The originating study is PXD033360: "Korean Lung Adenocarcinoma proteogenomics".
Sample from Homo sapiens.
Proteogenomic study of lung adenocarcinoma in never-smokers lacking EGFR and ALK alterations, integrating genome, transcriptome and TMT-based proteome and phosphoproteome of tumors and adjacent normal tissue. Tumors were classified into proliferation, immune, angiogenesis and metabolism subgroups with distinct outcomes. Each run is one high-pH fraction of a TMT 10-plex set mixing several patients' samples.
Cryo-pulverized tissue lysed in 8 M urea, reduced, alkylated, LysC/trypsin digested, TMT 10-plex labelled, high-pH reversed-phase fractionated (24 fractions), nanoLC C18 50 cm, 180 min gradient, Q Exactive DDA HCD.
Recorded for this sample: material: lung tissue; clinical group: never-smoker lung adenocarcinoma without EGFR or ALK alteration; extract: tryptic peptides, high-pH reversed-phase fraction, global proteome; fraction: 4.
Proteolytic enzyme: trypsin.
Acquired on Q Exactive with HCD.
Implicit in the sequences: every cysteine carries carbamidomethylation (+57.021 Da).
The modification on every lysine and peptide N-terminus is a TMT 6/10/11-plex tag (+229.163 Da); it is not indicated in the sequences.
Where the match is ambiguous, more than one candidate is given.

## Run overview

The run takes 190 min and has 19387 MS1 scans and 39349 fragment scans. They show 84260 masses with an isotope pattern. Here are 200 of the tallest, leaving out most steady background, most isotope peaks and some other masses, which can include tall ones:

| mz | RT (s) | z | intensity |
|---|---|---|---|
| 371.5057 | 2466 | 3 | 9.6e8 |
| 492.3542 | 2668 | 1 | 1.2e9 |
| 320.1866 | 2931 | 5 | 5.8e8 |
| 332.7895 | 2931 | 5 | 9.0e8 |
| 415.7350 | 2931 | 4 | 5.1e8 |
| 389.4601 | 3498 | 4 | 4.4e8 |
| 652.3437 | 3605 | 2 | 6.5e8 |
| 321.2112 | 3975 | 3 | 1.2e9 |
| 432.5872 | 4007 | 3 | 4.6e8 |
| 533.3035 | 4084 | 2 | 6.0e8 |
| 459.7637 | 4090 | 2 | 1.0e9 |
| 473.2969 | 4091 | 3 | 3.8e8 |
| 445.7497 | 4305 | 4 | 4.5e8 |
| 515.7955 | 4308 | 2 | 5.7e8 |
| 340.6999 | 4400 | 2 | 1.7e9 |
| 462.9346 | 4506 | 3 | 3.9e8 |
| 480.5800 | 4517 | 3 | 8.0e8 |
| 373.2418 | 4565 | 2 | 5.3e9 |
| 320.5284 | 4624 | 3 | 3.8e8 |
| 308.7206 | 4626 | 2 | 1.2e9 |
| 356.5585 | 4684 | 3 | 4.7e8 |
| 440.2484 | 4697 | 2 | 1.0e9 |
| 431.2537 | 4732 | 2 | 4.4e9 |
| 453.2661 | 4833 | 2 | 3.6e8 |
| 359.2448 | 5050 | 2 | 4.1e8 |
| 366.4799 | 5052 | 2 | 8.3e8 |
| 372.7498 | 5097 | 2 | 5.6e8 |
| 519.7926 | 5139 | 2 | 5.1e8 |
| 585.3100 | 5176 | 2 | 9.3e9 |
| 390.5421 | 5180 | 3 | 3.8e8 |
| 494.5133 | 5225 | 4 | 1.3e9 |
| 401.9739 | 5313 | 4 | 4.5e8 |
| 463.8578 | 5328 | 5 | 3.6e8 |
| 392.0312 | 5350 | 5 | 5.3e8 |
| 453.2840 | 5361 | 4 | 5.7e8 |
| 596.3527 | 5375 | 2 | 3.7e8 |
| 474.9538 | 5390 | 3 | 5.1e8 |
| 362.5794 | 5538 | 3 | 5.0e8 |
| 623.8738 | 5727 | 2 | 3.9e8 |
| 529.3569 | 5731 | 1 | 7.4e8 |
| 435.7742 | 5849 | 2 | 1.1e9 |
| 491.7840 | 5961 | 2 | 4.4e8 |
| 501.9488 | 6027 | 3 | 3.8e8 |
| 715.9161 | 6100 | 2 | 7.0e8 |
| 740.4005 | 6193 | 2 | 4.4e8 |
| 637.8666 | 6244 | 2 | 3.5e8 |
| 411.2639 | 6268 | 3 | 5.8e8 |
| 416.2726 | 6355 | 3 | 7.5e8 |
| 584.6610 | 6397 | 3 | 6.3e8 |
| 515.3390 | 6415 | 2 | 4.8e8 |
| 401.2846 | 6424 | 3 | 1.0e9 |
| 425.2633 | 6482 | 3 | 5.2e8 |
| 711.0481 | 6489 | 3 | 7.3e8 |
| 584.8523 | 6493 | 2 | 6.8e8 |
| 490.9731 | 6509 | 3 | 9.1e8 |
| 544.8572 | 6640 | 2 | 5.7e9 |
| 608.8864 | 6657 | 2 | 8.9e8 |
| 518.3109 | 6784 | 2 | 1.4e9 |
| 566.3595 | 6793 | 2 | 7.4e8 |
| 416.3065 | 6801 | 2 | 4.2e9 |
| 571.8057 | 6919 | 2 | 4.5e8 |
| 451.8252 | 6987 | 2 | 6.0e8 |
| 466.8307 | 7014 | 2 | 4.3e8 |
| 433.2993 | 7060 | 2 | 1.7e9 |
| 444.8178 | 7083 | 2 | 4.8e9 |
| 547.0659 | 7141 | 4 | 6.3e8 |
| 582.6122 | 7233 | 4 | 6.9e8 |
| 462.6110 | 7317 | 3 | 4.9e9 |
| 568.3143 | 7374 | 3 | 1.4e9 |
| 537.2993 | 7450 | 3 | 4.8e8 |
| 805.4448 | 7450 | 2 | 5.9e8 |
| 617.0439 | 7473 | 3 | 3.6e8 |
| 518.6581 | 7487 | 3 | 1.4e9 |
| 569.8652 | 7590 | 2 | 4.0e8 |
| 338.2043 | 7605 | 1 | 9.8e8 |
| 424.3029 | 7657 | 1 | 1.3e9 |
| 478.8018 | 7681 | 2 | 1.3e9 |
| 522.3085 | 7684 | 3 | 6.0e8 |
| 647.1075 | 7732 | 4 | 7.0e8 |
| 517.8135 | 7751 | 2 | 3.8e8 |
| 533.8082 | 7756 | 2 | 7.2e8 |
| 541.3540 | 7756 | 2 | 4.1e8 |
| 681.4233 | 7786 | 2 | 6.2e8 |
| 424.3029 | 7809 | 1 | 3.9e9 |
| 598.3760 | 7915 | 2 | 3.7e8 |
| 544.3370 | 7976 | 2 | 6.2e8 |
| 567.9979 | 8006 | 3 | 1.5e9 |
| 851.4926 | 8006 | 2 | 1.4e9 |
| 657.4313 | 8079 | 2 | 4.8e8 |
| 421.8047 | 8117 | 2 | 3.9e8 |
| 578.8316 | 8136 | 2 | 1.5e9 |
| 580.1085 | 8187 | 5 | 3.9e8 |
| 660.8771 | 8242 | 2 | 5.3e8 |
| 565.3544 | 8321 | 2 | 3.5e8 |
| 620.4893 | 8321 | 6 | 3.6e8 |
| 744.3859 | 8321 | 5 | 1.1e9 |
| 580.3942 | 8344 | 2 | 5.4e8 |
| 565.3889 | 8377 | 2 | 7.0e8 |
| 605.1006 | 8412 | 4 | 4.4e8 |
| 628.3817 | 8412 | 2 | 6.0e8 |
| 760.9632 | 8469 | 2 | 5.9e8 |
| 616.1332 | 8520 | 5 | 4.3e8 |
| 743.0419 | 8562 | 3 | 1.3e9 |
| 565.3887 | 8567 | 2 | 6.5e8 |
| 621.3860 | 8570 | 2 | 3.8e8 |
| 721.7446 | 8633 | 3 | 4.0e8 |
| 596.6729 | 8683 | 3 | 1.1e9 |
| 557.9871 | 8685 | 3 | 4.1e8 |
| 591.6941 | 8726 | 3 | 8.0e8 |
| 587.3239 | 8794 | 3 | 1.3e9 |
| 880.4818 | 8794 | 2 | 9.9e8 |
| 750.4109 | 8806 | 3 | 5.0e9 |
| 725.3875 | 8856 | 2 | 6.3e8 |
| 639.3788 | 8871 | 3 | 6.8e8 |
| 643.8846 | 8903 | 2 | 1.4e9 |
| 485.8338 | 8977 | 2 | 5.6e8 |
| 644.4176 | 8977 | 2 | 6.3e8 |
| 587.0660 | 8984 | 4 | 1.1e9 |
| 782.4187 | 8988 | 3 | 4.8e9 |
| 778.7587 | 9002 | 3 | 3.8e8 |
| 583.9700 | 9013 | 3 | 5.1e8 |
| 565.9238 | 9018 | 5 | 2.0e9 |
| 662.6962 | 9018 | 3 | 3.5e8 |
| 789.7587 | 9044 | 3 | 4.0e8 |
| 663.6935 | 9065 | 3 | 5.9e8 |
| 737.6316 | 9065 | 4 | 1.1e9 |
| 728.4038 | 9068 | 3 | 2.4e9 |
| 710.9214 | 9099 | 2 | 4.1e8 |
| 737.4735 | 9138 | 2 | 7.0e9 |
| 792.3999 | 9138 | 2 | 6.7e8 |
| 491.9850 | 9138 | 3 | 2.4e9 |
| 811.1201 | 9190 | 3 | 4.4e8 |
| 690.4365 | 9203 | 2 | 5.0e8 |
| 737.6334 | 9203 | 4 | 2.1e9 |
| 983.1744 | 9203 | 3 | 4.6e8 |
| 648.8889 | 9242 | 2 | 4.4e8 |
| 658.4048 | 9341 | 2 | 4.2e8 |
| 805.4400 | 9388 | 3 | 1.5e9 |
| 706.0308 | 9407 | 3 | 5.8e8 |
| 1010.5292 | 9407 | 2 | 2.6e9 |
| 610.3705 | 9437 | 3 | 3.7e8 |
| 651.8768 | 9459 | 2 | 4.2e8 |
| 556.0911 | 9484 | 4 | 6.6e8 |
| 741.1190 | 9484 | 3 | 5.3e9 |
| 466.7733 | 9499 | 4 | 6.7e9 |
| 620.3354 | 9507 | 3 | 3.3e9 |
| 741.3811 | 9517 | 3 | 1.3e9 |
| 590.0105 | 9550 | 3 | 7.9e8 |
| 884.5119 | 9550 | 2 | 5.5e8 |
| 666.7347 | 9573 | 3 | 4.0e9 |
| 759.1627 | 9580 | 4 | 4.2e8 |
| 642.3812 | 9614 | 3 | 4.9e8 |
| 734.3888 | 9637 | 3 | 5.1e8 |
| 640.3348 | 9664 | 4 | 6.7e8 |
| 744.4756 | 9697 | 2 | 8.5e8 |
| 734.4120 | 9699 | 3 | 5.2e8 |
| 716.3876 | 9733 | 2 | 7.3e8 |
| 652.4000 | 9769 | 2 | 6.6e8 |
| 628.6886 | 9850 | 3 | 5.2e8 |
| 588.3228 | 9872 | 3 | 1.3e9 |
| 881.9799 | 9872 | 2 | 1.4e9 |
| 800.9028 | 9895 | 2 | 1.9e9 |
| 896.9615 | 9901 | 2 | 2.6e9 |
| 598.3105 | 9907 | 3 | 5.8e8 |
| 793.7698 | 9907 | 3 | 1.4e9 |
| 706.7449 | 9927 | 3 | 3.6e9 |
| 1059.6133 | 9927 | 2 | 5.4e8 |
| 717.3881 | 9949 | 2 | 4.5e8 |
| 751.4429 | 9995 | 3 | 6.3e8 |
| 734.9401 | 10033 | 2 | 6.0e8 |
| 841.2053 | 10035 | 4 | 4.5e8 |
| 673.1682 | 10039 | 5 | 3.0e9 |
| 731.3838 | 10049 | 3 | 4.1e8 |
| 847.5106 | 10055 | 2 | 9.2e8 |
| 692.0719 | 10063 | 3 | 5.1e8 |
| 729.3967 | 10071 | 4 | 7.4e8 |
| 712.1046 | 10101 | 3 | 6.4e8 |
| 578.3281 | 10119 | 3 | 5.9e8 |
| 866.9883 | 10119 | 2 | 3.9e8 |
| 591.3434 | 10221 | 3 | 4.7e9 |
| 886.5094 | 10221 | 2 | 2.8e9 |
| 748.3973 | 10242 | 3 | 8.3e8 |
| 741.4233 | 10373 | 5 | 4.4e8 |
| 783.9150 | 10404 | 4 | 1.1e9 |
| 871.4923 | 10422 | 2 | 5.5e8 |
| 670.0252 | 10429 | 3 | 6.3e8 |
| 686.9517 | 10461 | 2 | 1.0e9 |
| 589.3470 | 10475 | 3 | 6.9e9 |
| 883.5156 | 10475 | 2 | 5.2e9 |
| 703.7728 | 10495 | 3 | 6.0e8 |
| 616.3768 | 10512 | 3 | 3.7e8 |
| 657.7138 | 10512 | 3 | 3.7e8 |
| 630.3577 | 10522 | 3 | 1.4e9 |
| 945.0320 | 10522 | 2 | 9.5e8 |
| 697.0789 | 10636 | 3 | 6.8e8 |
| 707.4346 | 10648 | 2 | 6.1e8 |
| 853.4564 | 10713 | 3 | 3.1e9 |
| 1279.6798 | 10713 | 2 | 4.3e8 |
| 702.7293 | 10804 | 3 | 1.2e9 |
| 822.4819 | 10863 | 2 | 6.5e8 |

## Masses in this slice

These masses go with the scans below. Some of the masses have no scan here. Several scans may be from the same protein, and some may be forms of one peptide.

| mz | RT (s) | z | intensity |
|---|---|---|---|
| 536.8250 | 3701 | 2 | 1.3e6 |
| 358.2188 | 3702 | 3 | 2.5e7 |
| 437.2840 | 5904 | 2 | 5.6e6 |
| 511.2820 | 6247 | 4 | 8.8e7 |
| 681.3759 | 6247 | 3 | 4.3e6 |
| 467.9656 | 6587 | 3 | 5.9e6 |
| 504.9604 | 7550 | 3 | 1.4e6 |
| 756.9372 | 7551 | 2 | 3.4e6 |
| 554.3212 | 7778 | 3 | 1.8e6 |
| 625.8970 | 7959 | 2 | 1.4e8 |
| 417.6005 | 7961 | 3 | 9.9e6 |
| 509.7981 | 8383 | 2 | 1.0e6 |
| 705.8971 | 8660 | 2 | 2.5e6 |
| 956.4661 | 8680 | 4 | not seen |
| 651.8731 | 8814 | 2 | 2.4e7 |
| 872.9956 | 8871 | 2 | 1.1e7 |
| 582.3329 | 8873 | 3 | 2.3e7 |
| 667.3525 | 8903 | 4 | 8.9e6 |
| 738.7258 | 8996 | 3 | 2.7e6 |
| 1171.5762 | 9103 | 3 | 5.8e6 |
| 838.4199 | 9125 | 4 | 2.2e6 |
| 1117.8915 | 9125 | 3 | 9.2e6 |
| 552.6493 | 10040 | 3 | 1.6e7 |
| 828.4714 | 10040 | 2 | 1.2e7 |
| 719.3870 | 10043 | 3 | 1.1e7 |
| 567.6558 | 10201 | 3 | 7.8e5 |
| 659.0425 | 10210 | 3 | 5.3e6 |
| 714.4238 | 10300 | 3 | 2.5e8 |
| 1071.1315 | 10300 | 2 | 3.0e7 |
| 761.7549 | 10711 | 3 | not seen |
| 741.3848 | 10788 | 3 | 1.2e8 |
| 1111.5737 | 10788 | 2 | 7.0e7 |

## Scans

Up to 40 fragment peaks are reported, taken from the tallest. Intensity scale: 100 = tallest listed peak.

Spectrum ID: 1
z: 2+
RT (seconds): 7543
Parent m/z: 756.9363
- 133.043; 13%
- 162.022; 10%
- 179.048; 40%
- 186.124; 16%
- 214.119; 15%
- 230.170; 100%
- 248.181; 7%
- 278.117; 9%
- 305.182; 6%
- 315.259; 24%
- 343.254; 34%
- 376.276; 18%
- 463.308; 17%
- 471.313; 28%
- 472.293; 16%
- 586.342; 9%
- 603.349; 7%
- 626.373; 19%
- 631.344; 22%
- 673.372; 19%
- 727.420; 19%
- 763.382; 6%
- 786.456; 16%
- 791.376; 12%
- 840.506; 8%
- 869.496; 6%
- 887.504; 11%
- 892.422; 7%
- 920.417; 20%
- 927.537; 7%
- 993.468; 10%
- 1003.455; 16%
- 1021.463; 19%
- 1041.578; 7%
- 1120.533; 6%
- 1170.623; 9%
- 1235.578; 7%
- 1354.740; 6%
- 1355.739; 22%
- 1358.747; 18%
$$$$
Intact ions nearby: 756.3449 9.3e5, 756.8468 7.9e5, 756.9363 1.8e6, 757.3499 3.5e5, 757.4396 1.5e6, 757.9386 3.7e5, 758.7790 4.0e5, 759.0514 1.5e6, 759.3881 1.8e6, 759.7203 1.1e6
Peak assignments:
376.28 → y1 +K
463.31 → y2 +S
626.37 → y3 +Y
727.42 → y4 +T
840.51 → y5 +L
927.54 → y6 +S
1041.58 → y7 +N
1170.62 → y8 +E
343.25 → b1 +I
472.29 → b2 +E
586.34 → b3 +N
673.37 → b4 +S
786.46 → b5 +L
887.50 → b6 +T
869.50 → b6-H2O
315.26 → a1
230.17 → cleaved tag
ID: IENSLTYSK
Probability correct: 99%

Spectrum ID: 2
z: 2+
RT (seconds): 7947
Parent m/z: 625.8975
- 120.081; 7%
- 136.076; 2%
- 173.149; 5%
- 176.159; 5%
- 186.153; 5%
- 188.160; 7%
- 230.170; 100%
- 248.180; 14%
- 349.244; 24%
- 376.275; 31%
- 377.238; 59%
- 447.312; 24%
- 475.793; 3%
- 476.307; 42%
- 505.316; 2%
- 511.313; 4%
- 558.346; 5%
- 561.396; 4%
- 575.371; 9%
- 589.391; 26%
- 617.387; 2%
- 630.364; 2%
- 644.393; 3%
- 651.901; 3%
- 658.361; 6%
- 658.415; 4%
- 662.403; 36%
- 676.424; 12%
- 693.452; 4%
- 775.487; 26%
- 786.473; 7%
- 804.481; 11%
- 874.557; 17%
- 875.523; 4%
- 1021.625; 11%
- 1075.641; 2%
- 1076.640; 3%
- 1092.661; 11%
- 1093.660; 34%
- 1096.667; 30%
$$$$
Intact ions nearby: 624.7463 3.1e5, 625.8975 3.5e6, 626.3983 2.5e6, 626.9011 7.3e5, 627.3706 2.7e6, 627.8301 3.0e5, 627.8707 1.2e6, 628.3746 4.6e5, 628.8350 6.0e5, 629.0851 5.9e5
Peak assignments:
376.28 → y1 +K
447.31 → y2 +A
575.37 → y3 +Q
662.40 → y4 +S
775.49 → y5 +L
874.56 → y6 +V
377.24 → b1 +F
476.31 → b2 +V
589.39 → b3 +L
676.42 → b4 +S
804.48 → b5 +Q
875.52 → b6 +A
558.35 → y3-NH3
644.39 → y4-H2O
658.42 → b4-H2O
786.47 → b5-H2O
349.24 → a1
561.40 → a3
617.39 → parent-NH3^2
120.08 → immonium F
230.17 → cleaved tag
ID: FVLSQAK
Probability correct: 99%

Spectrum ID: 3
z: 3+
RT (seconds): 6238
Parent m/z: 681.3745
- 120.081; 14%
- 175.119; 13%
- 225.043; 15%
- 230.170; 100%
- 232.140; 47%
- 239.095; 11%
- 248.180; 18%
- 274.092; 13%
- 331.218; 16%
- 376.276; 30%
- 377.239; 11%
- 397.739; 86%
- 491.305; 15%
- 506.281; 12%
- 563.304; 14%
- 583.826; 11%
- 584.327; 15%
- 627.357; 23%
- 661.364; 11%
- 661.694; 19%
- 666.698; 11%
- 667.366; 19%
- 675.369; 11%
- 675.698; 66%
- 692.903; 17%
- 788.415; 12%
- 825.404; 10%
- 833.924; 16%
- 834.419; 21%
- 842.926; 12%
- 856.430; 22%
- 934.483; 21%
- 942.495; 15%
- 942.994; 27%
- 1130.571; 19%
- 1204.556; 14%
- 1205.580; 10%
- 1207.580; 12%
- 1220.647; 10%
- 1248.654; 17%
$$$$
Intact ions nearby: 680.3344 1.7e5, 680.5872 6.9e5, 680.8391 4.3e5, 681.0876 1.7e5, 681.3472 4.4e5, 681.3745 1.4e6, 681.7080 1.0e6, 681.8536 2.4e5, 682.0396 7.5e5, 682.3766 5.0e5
Peak assignments:
376.28 → y1 +K
491.31 → y2 +D
397.74 → y4^2 +FR
331.22 → b1 +T
1248.65 → b8
833.92 → b11^2 +FRD
856.43 → b5-NH3
825.40 → b11-NH3^2
1220.65 → a8
675.37 → parent-H2O^3
675.70 → parent-NH3^3
120.08 → immonium F
230.17 → cleaved tag
834.42 → b11^2 13C
ID: TEREQFVEFRDK
Probability correct: 90%

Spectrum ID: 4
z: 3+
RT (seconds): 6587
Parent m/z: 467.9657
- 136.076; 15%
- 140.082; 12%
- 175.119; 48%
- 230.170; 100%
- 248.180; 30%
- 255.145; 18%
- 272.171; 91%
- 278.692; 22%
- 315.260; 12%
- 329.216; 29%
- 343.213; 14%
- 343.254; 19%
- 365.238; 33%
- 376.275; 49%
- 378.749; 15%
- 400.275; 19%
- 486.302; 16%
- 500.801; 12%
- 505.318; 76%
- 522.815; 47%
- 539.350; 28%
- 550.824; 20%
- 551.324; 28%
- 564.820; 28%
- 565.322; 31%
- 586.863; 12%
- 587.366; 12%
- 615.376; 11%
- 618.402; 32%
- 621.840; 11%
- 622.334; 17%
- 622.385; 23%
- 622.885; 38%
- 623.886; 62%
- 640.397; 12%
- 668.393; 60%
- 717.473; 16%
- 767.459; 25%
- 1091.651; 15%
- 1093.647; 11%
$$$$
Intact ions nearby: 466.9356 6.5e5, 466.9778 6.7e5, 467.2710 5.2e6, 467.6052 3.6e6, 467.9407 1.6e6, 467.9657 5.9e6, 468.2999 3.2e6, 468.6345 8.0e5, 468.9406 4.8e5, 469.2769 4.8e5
Peak assignments:
376.28 → y1 +K
505.32 → y2 +E
618.40 → y3 +I
717.47 → y4 +V
400.28 → b2 +GL
278.69 → b3^2 +R
343.21 → b4^2 +E
539.35 → b3-NH3
668.39 → b4-NH3
767.46 → b5-NH3
230.17 → cleaved tag
ID: GLREVIEK
Probability correct: 99%

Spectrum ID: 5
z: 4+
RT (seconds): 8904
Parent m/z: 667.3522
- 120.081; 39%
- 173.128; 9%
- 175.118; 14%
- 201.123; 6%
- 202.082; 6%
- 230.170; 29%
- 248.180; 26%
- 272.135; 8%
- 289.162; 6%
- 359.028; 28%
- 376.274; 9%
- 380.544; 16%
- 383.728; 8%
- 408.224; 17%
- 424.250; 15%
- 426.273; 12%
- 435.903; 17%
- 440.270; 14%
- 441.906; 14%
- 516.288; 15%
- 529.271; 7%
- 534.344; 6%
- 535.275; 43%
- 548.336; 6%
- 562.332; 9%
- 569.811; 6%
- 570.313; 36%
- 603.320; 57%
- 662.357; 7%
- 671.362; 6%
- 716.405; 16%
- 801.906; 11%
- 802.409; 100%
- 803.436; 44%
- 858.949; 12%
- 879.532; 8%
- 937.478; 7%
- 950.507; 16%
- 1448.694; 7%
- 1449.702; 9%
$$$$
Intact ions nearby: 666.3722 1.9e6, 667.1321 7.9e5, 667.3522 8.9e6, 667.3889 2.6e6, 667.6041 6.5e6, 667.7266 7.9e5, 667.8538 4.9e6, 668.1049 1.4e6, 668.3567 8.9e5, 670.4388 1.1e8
Peak assignments:
175.12 → y1 +R
289.16 → y2 +N
516.29 → y4 +NI
603.32 → y5 +S
716.41 → y6 +I
803.44 → y7 +S
950.51 → y8 +F
424.25 → b2 +GH
570.31 → b6^2
380.54 → b6^3
671.36 → b8^2 +TT
802.41 → b10^2 +FD
535.28 → b10^3
858.95 → b11^2 +L
272.14 → y2-NH3
662.36 → b8-H2O^2
173.13 → int SI-CO
201.12 → int SI
202.08 → int SN
120.08 → immonium F
230.17 → cleaved tag
ID: GHQDKDTTFDLFSISNINR
Probability correct: 99%

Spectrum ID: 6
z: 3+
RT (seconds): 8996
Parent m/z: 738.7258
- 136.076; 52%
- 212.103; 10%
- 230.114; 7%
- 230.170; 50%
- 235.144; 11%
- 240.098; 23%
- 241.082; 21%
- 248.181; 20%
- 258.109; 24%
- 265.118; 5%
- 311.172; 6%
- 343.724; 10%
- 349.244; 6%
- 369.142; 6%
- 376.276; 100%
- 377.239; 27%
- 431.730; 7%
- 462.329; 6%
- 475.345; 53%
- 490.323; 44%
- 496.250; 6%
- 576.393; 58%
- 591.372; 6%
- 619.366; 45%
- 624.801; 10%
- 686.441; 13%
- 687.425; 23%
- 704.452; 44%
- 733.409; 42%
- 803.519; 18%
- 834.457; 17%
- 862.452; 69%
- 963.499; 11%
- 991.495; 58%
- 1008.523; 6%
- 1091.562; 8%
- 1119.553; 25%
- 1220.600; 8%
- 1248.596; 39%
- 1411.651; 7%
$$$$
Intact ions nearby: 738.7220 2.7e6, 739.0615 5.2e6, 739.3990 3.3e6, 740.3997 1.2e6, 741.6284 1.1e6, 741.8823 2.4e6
Peak assignments:
376.28 → y1 +K
475.35 → y2 +V
576.39 → y3 +T
704.45 → y4 +Q
803.52 → y5 +V
377.24 → b1 +F
490.32 → b2 +I
619.37 → b3 +E
733.41 → b4 +N
862.45 → b5 +E
991.50 → b6 +E
1119.55 → b7 +Q
1248.60 → b8 +E
1411.65 → b9 +Y
686.44 → y4-H2O
687.43 → y4-NH3
343.72 → y4-H2O^2
349.24 → a1
462.33 → a2
591.37 → a3
834.46 → a5
963.50 → a6
1091.56 → a7
1220.60 → a8
212.10 → int QT-H2O
230.11 → int QT
240.10 → int EQ-H2O
258.11 → int EQ
136.08 → immonium Y
230.17 → cleaved tag
ID: FIENEEQEYVQTVK
Probability correct: 99%

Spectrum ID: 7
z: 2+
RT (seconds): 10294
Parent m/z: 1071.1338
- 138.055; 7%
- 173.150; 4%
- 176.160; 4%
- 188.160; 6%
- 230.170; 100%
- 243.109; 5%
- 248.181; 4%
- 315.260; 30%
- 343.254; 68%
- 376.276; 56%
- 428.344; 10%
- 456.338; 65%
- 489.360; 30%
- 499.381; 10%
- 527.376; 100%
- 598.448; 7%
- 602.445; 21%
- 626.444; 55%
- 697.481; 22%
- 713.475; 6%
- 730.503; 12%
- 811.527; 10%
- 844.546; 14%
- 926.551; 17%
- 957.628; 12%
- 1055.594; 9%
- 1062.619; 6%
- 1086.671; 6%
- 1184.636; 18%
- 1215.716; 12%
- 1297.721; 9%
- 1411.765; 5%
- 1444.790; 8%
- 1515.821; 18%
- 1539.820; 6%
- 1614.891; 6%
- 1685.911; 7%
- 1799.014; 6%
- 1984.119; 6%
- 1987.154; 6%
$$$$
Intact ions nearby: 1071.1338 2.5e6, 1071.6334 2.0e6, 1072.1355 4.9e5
Peak assignments:
376.28 → y1 +K
489.36 → y2 +L
602.45 → y3 +L
730.50 → y4 +Q
844.55 → y5 +N
957.63 → y6 +L
1086.67 → y7 +E
1215.72 → y8 +E
1444.79 → y10 +ND
1515.82 → y11 +A
1614.89 → y12 +V
1799.01 → y14 +LA
343.25 → b1 +L
456.34 → b2 +L
527.38 → b3 +A
626.44 → b4 +V
697.48 → b5 +A
811.53 → b6 +N
926.55 → b7 +D
1055.59 → b8 +E
1184.64 → b9 +E
1297.72 → b10 +L
1411.77 → b11 +N
1539.82 → b12 +Q
713.48 → y4-NH3
315.26 → a1
428.34 → a2
499.38 → a3
598.45 → a4
1062.62 → parent-NH3^2
243.11 → int NQ
230.17 → cleaved tag
ID: LLAVANDEELNQLLK
Probability correct: 99%

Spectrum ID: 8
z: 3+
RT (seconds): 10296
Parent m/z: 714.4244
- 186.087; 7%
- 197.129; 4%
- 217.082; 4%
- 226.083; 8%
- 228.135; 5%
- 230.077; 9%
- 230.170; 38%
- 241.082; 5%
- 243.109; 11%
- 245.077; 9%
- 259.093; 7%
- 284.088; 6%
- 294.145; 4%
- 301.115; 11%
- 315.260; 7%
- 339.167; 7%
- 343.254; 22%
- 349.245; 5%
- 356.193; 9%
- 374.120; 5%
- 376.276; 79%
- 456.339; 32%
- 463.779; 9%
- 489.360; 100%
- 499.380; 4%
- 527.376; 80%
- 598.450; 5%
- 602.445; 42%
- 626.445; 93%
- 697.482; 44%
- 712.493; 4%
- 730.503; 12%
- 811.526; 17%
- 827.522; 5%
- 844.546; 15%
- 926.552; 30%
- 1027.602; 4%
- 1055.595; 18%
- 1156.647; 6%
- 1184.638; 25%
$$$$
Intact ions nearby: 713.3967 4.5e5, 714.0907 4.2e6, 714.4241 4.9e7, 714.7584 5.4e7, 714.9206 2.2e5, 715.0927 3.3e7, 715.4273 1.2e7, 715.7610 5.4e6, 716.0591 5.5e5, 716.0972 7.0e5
The same neutral mass as scan 7, in a different charge state and at about the same time. Shared peaks include scan 7's b7, b8, b9, y1, y2, y3, y4 and y5.
Peak assignments:
376.28 → y1 +K
489.36 → y2 +L
602.45 → y3 +L
730.50 → y4 +Q
844.55 → y5 +N
343.25 → b1 +L
456.34 → b2 +L
527.38 → b3 +A
626.45 → b4 +V
697.48 → b5 +A
811.53 → b6 +N
926.55 → b7 +D
1055.60 → b8 +E
1184.64 → b9 +E
712.49 → y4-H2O
827.52 → y5-NH3
315.26 → a1
499.38 → a3
598.45 → a4
1027.60 → a8
1156.65 → a9
186.09 → int AN
217.08 → int DE-CO
228.14 → int LN
230.08 → int ND
241.08 → int EE-H2O
243.11 → int NQ
245.08 → int DE
259.09 → int EE
301.12 → int AND
356.19 → int LNQ
374.12 → int DEE
230.17 → cleaved tag
ID: LLAVANDEELNQLLK
Probability correct: 99%

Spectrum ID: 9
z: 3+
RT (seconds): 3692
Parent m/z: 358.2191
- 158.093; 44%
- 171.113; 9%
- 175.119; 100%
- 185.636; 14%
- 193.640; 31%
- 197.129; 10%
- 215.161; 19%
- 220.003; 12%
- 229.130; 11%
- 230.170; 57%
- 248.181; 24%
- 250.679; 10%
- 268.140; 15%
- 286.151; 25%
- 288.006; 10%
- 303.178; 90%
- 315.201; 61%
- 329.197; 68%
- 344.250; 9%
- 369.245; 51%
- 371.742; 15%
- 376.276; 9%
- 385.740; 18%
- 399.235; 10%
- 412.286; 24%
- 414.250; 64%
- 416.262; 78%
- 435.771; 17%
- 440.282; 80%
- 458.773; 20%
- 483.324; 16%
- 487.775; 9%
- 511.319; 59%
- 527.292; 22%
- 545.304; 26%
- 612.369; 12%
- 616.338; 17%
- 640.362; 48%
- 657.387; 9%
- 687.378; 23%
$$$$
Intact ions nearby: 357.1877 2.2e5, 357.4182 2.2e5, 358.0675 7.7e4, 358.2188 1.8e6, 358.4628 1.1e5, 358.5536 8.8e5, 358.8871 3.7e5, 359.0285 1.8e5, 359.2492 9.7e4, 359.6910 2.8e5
Peak assignments:
175.12 → y1 +R
303.18 → y3 +GA
416.26 → y4 +L
545.30 → y5 +E
616.34 → y6 +A
687.38 → y7 +A
193.64 → b1^2 +R
657.39 → b4 +AAE
329.20 → b4^2
385.74 → b5^2 +L
414.25 → b6^2 +G
158.09 → y1-NH3
229.13 → y2-NH3
286.15 → y3-NH3
399.24 → y4-NH3
527.29 → y5-H2O
440.28 → b2-NH3
511.32 → b3-NH3
640.36 → b4-NH3
171.11 → int LG
230.17 → cleaved tag
ID: RAAELGAR
Probability correct: 99%

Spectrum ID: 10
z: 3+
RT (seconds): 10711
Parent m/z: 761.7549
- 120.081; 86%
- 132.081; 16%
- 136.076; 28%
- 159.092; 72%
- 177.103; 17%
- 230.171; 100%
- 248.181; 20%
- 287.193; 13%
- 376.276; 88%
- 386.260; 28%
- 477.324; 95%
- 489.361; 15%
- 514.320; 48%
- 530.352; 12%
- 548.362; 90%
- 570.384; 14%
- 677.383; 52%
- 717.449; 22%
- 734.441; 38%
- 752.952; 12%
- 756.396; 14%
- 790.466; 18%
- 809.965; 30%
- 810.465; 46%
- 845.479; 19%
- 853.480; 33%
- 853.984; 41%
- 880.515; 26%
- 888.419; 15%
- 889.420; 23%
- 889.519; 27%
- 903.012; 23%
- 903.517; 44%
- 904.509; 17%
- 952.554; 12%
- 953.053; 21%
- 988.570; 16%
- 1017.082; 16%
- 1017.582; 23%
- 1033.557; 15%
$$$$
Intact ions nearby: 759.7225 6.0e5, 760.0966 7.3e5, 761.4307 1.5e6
Peak assignments:
376.28 → y1 +K
570.38 → b3 +LNL
717.45 → b4 +F
880.52 → b5 +Y
120.08 → immonium F
136.08 → immonium Y
230.17 → cleaved tag
ID: LNLFYLANDVIQNCK
Probability correct: 60%

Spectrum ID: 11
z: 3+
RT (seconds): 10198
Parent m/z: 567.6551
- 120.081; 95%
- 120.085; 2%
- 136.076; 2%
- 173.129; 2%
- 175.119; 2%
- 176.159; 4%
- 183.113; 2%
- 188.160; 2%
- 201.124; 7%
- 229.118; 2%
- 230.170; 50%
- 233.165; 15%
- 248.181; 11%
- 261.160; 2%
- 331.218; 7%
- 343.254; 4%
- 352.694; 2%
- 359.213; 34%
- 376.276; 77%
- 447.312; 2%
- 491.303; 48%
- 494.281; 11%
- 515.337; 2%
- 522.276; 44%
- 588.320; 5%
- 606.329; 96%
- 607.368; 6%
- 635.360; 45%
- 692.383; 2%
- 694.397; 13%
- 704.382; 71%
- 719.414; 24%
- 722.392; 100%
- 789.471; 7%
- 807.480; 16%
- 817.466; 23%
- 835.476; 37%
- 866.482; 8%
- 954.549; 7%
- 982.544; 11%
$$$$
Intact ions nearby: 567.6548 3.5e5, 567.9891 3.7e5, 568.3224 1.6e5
Peak assignments:
376.28 → y1 +K
491.30 → y2 +D
606.33 → y3 +D
719.41 → y4 +I
866.48 → y5 +F
359.21 → b1 +E
522.28 → b2 +Y
635.36 → b3 +L
722.39 → b4 +S
835.48 → b5 +L
982.54 → b6 +F
588.32 → y3-H2O
704.38 → b4-H2O
817.47 → b5-H2O
331.22 → a1
494.28 → a2
607.37 → a3
694.40 → a4
807.48 → a5
954.55 → a6
173.13 → int LS-CO
183.11 → int LS-H2O
201.12 → int LS
229.12 → int ID
233.17 → int LF-CO
261.16 → int LF
120.08 → immonium F
136.08 → immonium Y
230.17 → cleaved tag
ID: EYLSLFIDDK
Probability correct: 99%

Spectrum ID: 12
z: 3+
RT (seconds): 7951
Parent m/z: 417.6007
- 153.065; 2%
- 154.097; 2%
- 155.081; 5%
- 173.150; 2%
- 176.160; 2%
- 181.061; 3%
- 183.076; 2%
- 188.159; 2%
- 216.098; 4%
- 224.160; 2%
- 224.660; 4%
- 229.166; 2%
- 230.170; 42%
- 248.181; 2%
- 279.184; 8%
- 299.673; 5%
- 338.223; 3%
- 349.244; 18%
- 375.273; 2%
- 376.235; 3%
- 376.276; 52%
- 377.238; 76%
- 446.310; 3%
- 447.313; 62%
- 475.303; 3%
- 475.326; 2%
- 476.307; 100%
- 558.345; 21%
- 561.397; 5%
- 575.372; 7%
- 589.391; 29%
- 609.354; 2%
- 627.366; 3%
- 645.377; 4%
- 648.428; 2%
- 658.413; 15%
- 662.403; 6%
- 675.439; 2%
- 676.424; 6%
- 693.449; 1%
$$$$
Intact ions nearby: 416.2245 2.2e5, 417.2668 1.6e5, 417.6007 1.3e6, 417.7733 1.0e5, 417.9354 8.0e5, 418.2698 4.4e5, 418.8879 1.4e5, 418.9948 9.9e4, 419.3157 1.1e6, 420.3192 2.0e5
The same neutral mass as scan 2, in a different charge state and at about the same time. Recurring here: scan 2's b1, b2, b3, b4, y1, y2, y3 and y4.
Peak assignments:
376.28 → y1 +K
447.31 → y2 +A
224.16 → y2^2
575.37 → y3 +Q
662.40 → y4 +S
377.24 → b1 +F
476.31 → b2 +V
589.39 → b3 +L
676.42 → b4 +S
558.35 → y3-NH3
645.38 → y4-NH3
658.41 → b4-H2O
349.24 → a1
561.40 → a3
648.43 → a4
216.10 → int SQ
230.17 → cleaved tag
ID: FVLSQAK
Probability correct: 98%

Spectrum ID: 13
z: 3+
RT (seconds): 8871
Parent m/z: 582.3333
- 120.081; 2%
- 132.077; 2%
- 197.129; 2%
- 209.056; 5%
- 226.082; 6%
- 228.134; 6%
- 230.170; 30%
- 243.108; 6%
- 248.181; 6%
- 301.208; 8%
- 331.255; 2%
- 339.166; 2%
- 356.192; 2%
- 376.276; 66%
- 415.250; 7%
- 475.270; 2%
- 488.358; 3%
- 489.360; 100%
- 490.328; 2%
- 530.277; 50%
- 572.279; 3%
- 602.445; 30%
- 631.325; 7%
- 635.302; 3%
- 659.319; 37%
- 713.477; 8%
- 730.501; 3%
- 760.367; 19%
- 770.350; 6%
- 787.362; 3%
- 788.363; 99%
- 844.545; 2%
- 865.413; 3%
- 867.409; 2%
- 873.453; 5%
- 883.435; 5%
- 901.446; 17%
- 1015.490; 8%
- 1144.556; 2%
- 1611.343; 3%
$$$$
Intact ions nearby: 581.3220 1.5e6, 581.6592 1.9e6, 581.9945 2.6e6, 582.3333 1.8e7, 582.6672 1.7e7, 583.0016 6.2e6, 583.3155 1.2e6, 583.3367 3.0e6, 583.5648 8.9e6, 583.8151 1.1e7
Against scan 8, this peptide measures about 396.27 Da lighter. The peaks in common include scan 8's y1, y2, y3, y4 and y5. Shifted by that mass: scan 8's b5 to 301.21 (b1 here), b6 to 415.25 (b2 here), b7 to 530.28 (b3 here), b8 to 659.32 (b4 here), b9 to 788.36 (b5 here).
Peak assignments:
376.28 → y1 +K
489.36 → y2 +L
602.45 → y3 +L
730.50 → y4 +Q
844.55 → y5 +N
301.21 → b1 +A
415.25 → b2 +N
530.28 → b3 +D
659.32 → b4 +E
788.36 → b5 +E
901.45 → b6 +L
1015.49 → b7 +N
713.48 → y4-NH3
770.35 → b5-H2O
883.44 → b6-H2O
631.33 → a4
760.37 → a5
873.45 → a6
228.13 → int LN
243.11 → int NQ
356.19 → int LNQ
230.17 → cleaved tag
ID: ANDEELNQLLK
Probability correct: 99%

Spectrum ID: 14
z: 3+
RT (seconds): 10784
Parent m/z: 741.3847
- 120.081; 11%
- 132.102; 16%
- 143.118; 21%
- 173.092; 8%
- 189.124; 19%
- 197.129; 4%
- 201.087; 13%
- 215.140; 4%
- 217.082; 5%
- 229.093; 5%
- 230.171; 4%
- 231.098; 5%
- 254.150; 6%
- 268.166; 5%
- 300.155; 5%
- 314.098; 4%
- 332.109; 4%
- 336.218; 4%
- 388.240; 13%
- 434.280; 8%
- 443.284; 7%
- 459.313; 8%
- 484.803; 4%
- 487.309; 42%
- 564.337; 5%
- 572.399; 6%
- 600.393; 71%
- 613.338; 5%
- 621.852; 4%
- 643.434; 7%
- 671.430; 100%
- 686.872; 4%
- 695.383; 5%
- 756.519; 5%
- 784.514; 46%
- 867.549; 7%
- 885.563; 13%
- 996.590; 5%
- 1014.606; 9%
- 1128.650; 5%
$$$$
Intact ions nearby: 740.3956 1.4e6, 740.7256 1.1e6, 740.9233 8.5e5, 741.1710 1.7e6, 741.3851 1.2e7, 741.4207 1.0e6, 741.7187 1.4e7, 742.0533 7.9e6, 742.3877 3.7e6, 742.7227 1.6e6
Peak assignments:
132.10 → y1 +I
189.12 → y2 +G
388.24 → b2 +GT
487.31 → b3 +V
600.39 → b4 +L
671.43 → b5 +A
784.51 → b6 +L
885.56 → b7 +T
1014.61 → b8 +E
1128.65 → b9 +N
300.16 → y3-H2O
867.55 → b7-H2O
996.59 → b8-H2O
459.31 → a3
572.40 → a4
643.43 → a5
756.52 → a6
173.09 → int AE-CO
197.13 → int LT-H2O
201.09 → int AE
215.14 → int LT
217.08 → int DT
229.09 → int NN
231.10 → int TE
314.10 → int DDT-H2O
332.11 → int DDT
120.08 → immonium F
230.17 → cleaved tag
ID: GTVLALTENNFDDTIAEGI
Probability correct: 99%

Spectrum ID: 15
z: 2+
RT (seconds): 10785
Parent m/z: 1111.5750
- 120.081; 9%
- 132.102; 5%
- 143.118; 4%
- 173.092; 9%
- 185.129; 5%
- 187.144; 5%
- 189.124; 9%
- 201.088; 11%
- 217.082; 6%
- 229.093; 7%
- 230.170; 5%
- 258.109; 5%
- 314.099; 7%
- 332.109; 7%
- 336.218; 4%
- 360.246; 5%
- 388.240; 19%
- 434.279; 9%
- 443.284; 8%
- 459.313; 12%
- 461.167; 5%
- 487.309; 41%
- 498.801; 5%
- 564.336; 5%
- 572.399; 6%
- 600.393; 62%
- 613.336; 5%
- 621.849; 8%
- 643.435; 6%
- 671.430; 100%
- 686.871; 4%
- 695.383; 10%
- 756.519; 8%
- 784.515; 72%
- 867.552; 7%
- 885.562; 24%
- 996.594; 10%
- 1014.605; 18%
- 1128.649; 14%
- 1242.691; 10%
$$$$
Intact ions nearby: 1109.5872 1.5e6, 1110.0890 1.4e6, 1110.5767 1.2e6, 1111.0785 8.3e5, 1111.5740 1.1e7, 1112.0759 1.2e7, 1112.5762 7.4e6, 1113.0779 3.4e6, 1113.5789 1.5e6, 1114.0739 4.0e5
Same neutral mass as scan 14, at another charge and at about the same time. Recurring here: scan 14's b4, b5, b6, b7, b8, b9, y1 and y2.
Peak assignments:
132.10 → y1 +I
189.12 → y2 +G
388.24 → b2 +GT
487.31 → b3 +V
600.39 → b4 +L
671.43 → b5 +A
784.52 → b6 +L
885.56 → b7 +T
1014.61 → b8 +E
1128.65 → b9 +N
1242.69 → b10 +N
867.55 → b7-H2O
996.59 → b8-H2O
360.25 → a2
459.31 → a3
572.40 → a4
643.44 → a5
756.52 → a6
173.09 → int AE-CO
185.13 → int LA
201.09 → int AE
217.08 → int DT
229.09 → int NN
258.11 → int AEG
314.10 → int DDT-H2O
332.11 → int DDT
120.08 → immonium F
230.17 → cleaved tag
ID: GTVLALTENNFDDTIAEGI
Probability correct: 99%

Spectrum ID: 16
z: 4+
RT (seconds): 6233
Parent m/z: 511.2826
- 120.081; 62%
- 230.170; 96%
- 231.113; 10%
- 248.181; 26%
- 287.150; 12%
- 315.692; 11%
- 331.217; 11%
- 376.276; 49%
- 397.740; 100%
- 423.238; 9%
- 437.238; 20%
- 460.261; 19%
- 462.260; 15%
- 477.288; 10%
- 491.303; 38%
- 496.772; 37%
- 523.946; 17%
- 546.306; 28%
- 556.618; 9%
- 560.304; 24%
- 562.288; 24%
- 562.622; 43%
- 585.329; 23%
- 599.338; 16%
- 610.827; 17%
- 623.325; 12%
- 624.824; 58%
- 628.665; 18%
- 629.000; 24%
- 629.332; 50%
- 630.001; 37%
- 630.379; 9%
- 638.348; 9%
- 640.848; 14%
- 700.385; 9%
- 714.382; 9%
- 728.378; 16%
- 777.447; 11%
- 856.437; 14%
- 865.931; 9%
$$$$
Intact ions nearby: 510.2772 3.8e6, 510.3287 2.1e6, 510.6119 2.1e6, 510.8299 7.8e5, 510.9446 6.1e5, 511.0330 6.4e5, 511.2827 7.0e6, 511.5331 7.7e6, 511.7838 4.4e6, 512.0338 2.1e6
The same neutral mass as scan 3, in a different charge state and at about the same time. Shared peaks include that scan's b1, y1, y2 and y4^2.
Peak assignments:
376.28 → y1 +K
491.30 → y2 +D
397.74 → y4^2 +FR
462.26 → y5^2 +E
585.33 → y7^2 +FV
331.22 → b1 +T
460.26 → b2 +E
437.24 → b5^2 +REQ
560.30 → b7^2 +FV
624.82 → b8^2 +E
630.38 → y3-NH3
315.69 → y3-NH3^2
777.45 → y4-NH3
640.85 → y8-NH3^2
599.34 → b3-NH3
728.38 → b4-NH3
120.08 → immonium F
230.17 → cleaved tag
ID: TEREQFVEFRDK
Probability correct: 99%

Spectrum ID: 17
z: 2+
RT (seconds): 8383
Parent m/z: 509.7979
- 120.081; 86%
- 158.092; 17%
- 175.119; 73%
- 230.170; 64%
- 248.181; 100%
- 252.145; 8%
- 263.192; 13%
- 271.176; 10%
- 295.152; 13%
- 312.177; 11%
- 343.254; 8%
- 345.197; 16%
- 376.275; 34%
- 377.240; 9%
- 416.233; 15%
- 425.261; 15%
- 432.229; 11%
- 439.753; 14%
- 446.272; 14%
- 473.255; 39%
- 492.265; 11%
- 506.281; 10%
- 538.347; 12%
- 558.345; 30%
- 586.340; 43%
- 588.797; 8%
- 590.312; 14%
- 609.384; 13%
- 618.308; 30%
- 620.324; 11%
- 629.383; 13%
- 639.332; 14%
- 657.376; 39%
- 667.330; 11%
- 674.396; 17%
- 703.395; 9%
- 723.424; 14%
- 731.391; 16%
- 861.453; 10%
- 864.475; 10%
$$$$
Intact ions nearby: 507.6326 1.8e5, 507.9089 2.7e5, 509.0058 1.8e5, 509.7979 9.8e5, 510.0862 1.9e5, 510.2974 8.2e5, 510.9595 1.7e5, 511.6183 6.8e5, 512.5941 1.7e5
Peak assignments: none
ID: no peptide assigned

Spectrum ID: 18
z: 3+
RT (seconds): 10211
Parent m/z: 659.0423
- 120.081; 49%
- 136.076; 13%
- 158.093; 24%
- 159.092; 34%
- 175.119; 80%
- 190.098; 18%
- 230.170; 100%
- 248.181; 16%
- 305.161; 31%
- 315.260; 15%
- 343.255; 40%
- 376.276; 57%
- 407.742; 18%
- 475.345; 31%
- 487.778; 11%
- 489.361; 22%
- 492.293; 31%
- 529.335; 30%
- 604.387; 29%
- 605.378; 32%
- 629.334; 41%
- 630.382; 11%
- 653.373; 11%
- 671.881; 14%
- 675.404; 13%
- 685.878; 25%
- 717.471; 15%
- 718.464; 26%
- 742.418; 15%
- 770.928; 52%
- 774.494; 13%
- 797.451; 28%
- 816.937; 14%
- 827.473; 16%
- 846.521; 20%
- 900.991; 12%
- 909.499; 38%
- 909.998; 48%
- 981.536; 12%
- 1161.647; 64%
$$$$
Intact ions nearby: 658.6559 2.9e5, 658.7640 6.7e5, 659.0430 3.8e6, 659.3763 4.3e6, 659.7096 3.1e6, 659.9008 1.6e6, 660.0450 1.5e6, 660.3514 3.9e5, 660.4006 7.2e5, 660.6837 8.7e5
Peak assignments:
175.12 → y1 +R
492.29 → y4 +GLF
605.38 → y5 +L
718.46 → y6 +L
846.52 → y7 +Q
1161.65 → y10 +PSM
816.94 → y13^2 +WER
343.26 → b1 +L
529.34 → b2 +W
407.74 → b4^2 +ER
629.33 → b8^2
685.88 → b9^2 +L
742.42 → b10^2 +L
770.93 → b11^2 +G
827.47 → b12^2 +L
158.09 → y1-NH3
305.16 → y2-NH3
797.45 → b4-NH3
981.54 → b6-NH3
315.26 → a1
630.38 → a3
653.37 → parent-NH3^3
120.08 → immonium F
159.09 → immonium W
230.17 → cleaved tag
ID: LWERPSMQLLGLFR
Probability correct: 99%

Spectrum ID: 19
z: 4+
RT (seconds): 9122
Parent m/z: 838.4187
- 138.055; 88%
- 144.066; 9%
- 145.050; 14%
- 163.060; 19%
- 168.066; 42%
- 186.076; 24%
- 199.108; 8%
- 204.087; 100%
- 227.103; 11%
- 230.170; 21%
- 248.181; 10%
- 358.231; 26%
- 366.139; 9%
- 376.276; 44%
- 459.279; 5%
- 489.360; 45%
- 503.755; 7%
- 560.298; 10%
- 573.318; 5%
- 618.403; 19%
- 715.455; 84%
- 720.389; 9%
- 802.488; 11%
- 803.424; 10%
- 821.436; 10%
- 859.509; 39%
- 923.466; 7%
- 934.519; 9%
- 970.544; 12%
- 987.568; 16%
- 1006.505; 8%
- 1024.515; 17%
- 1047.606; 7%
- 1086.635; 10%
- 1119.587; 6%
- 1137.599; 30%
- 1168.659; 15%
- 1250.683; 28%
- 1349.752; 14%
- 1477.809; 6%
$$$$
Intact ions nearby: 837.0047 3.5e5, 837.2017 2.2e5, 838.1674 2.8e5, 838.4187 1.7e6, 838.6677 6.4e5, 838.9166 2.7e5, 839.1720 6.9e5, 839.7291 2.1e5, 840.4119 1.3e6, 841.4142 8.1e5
Peak assignments: none
ID: unknown

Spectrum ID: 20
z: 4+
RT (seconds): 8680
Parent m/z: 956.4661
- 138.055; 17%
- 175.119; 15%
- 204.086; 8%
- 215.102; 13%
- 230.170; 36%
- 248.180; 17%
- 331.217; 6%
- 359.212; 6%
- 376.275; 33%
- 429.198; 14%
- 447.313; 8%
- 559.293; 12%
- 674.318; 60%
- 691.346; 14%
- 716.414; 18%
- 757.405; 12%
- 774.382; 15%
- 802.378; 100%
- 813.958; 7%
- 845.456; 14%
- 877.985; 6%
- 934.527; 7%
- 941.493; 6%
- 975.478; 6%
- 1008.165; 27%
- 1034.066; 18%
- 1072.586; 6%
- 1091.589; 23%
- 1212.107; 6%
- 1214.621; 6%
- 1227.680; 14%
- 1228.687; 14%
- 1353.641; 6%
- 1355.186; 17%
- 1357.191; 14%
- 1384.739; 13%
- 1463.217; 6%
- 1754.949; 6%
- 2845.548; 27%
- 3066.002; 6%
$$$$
Peak assignments:
376.28 → y1 +K
757.41 → y4 +EHD
813.96 → y12^2
1754.95 → y13 +Q
877.99 → y13^2
934.53 → y14^2 +L
1034.07 → y16^2 +AQ
1091.59 → y17^2 +D
975.48 → y24^3
359.21 → b1 +E
559.29 → b3 +EA
674.32 → b4 +D
802.38 → b5 +Q
331.22 → a1
774.38 → a5
230.17 → cleaved tag
ID: EEADQPPSCGPEDDAQLQLALSLSREEHDK
Probability correct: 90%

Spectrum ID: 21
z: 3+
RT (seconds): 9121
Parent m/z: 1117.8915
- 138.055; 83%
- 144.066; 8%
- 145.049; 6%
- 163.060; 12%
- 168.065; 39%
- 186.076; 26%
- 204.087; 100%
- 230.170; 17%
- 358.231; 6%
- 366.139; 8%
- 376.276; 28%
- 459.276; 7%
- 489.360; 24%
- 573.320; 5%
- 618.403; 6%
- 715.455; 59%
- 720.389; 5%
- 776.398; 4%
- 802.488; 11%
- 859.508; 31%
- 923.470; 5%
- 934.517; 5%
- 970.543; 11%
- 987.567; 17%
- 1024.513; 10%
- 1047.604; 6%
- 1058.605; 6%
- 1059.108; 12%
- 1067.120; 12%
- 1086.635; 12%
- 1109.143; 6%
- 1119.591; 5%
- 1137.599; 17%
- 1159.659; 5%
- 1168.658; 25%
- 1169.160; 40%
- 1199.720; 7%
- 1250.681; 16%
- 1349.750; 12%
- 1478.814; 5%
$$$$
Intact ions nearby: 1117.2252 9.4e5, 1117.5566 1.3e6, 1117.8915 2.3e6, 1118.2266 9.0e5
Peak assignments:
376.28 → y1 +K
489.36 → y2 +L
618.40 → y3 +E
715.46 → y4 +P
358.23 → y4^2
802.49 → y5 +S
859.51 → y6 +G
987.57 → y7 +Q
1086.64 → y8 +V
1199.72 → y9 +L
459.28 → b2 +TQ
573.32 → b3 +N
720.39 → b4 +F
934.52 → b6 +TL
1047.60 → b7 +L
970.54 → y7-NH3
138.06 → HexNAc fragment
144.07 → HexNAc fragment
168.07 → HexNAc-2H2O
186.08 → HexNAc-H2O
204.09 → HexNAc
366.14 → HexHexNAc
1067.12 → Y0^2
1168.66 → Y1^2
230.17 → cleaved tag
1169.16 → Y1^2 13C
ID: TQN[+1216.4229]FTLLVQGSPELK with an M+2 precursor
Probability correct: 90%

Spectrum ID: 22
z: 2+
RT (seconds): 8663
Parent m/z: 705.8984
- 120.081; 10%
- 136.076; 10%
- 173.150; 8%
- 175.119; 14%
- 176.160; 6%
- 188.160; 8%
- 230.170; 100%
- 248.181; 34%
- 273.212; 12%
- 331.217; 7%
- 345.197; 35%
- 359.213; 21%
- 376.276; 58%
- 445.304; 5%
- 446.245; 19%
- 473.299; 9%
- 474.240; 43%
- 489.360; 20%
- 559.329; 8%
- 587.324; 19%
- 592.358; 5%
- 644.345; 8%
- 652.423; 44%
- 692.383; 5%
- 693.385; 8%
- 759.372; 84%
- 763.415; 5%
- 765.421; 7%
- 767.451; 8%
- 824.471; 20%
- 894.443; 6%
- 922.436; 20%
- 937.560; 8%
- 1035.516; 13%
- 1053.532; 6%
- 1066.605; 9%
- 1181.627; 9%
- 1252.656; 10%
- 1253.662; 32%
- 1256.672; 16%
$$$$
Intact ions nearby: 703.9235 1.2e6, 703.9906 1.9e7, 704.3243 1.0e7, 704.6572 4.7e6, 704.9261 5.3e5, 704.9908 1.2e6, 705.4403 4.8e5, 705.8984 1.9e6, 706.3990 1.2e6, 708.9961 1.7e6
Peak assignments:
376.28 → y1 +K
489.36 → y2 +L
652.42 → y3 +Y
767.45 → y4 +D
824.47 → y5 +G
937.56 → y6 +L
1066.61 → y7 +E
345.20 → b1 +D
474.24 → b2 +E
587.32 → b3 +L
644.35 → b4 +G
759.37 → b5 +D
922.44 → b6 +Y
1035.52 → b7 +L
446.25 → a2
559.33 → a3
894.44 → a6
136.08 → immonium Y
230.17 → cleaved tag
ID: DELGDYLK
Probability correct: 99%

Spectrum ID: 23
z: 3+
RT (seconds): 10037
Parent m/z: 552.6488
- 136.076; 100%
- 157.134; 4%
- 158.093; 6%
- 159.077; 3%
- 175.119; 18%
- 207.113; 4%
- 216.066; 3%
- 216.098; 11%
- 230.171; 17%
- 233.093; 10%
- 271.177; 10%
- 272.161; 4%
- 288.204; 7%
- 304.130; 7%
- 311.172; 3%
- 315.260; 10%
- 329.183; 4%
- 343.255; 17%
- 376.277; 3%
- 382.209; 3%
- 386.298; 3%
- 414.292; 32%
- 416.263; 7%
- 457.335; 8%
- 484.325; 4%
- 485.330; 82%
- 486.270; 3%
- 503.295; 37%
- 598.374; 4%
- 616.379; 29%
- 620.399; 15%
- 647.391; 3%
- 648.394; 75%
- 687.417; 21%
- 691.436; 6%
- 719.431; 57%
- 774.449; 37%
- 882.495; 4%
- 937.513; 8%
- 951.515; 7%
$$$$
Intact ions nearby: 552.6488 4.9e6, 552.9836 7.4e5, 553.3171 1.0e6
Peak assignments:
175.12 → y1 +R
288.20 → y2 +I
416.26 → y3 +Q
503.30 → y4 +S
616.38 → y5 +L
687.42 → y6 +A
774.45 → y7 +S
937.51 → y8 +Y
343.26 → b1 +I
414.29 → b2 +A
485.33 → b3 +A
648.39 → b4 +Y
719.43 → b5 +A
882.50 → b6 +Y
158.09 → y1-NH3
271.18 → y2-NH3
486.27 → y4-NH3
598.37 → y5-H2O
951.52 → b7-H2O
315.26 → a1
386.30 → a2
457.34 → a3
620.40 → a4
691.44 → a5
159.08 → int SA
216.10 → int SQ
272.16 → int SAL
311.17 → int LSQ-H2O
329.18 → int LSQ
136.08 → immonium Y
230.17 → cleaved tag
ID: IAAYAYSALSQIR
Probability correct: 99%

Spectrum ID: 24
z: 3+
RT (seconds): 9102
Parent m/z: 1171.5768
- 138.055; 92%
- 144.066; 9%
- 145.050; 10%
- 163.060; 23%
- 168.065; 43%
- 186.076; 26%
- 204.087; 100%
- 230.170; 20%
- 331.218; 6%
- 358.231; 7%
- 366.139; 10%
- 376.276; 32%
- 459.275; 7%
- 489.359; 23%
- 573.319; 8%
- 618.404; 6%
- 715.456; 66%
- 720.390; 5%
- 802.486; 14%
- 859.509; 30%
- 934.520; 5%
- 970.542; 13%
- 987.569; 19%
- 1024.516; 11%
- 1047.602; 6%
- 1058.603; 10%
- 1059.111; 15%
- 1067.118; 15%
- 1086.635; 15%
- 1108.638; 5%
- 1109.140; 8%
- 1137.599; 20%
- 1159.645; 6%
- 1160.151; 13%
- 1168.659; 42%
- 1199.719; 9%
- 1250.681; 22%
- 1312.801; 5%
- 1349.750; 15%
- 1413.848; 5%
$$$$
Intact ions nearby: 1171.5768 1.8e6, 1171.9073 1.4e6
Peak assignments:
376.28 → y1 +K
489.36 → y2 +L
618.40 → y3 +E
715.46 → y4 +P
358.23 → y4^2
802.49 → y5 +S
859.51 → y6 +G
987.57 → y7 +Q
1086.64 → y8 +V
1199.72 → y9 +L
1312.80 → y10 +L
1413.85 → y11 +T
331.22 → b1 +T
459.28 → b2 +Q
573.32 → b3 +N
720.39 → b4 +F
934.52 → b6 +TL
1047.60 → b7 +L
970.54 → y7-NH3
138.06 → HexNAc fragment
144.07 → HexNAc fragment
168.07 → HexNAc-2H2O
186.08 → HexNAc-H2O
204.09 → HexNAc
366.14 → HexHexNAc
1067.12 → Y0^2
1168.66 → Y1^2
230.17 → cleaved tag
ID: TQN[+1378.4757]FTLLVQGSPELK with an M+1 precursor
Probability correct: 90%

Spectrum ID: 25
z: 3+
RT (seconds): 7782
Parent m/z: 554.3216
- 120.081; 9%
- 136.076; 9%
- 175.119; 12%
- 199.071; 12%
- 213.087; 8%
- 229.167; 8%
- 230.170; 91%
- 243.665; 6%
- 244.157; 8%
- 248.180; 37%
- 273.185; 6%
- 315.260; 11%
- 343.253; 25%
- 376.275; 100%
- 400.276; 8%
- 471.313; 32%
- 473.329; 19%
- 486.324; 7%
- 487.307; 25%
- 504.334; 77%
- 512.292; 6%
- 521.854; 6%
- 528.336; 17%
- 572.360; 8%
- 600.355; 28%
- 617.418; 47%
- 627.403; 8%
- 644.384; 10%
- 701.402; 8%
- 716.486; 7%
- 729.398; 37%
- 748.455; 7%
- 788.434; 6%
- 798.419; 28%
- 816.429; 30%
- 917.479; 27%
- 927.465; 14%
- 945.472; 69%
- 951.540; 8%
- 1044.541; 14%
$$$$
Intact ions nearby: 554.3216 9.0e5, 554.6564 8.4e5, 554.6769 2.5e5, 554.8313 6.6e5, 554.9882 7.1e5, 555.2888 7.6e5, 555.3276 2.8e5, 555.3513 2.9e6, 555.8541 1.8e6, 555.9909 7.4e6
Peak assignments:
376.28 → y1 +K
504.33 → y2 +Q
617.42 → y3 +L
716.49 → y4 +V
343.25 → b1 +L
471.31 → b2 +Q
600.36 → b3 +E
729.40 → b4 +E
816.43 → b5 +S
945.47 → b6 +E
1044.54 → b7 +V
486.32 → y2-H2O
487.31 → y2-NH3
244.16 → y2-NH3^2
798.42 → b5-H2O
927.47 → b6-H2O
315.26 → a1
572.36 → a3
701.40 → a4
788.43 → a5
917.48 → a6
230.17 → cleaved tag
ID: LQEESEVLQK
Probability correct: 99%

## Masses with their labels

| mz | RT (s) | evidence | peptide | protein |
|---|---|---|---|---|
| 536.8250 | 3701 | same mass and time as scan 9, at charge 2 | RAAELGAR | GSR |
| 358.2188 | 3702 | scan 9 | RAAELGAR | GSR |
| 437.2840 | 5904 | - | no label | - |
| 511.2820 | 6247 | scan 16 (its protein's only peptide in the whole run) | TEREQFVEFRDK | CALU (or a close relative) (rests on one peptide) |
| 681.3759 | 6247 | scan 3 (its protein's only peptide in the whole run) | TEREQFVEFRDK | CALU (or a close relative) (rests on one peptide) |
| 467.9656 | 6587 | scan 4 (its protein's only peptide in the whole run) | GLREVIEK | PLTP (rests on one peptide) |
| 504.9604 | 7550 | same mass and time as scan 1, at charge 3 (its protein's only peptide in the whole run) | IENSLTYSK | ELMOD2 (rests on one peptide) |
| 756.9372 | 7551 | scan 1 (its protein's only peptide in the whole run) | IENSLTYSK | ELMOD2 (rests on one peptide) |
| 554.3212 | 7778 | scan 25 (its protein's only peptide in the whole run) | LQEESEVLQK | QTRT2 (rests on one peptide) |
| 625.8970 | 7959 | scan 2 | FVLSQAK | TXNDC5 |
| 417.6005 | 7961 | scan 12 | FVLSQAK | TXNDC5 |
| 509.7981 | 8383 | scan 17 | no label | - |
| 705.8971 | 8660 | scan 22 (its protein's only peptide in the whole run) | DELGDYLK | MRPL46 (rests on one peptide) |
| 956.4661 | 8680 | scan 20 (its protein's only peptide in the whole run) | EEADQPPSCGPEDDAQLQLALSLSREEHDK | EPN1 (rests on one peptide) |
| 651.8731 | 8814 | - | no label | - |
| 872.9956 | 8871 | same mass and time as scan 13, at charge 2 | ANDEELNQLLK | MACROH2A1 (or a close relative) |
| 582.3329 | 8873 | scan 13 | ANDEELNQLLK | MACROH2A1 (or a close relative) |
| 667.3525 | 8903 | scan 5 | GHQDKDTTFDLFSISNINR | THBS2 |
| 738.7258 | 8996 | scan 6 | FIENEEQEYVQTVK | ANXA1 |
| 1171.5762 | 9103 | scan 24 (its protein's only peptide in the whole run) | TQN[+1378.4757]FTLLVQGSPELK with an M+1 precursor | BCAM (rests on one peptide) |
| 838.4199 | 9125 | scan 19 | no label | - |
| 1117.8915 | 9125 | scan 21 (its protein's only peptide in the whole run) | TQN[+1216.4229]FTLLVQGSPELK with an M+2 precursor | BCAM (rests on one peptide) |
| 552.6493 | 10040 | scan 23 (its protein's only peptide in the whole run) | IAAYAYSALSQIR | LAMTOR1 (rests on one peptide) |
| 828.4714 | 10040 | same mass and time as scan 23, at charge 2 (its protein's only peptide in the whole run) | IAAYAYSALSQIR | LAMTOR1 (rests on one peptide) |
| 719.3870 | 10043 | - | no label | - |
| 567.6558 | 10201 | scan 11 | EYLSLFIDDK | CUL3 |
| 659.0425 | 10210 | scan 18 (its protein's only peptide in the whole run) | LWERPSMQLLGLFR | TEP1 (rests on one peptide) |
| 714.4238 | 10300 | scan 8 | LLAVANDEELNQLLK | MACROH2A1 (or a close relative) |
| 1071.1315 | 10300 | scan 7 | LLAVANDEELNQLLK | MACROH2A1 (or a close relative) |
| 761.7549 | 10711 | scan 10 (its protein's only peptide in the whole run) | LNLFYLANDVIQNCK (uncertain) | RPRD2, if the peptide is right (rests on one peptide) |
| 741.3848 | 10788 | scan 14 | GTVLALTENNFDDTIAEGI | TXNDC5 |
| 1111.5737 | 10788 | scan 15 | GTVLALTENNFDDTIAEGI | TXNDC5 |

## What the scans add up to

- Scans 2, 12, 14 and 15: 2 peptides of Thioredoxin domain-containing protein 5 (TXNDC5, Q8NBS9). These scans cover residues 322-340 and 423-429 of its 432 residues.
- Scans 7, 8 and 13: 2 peptides of Core histone macro-H2A.1 (MACROH2A1, O75367). These scans cover residues 82-96 of its 369 residues. Each could also come from a close relative.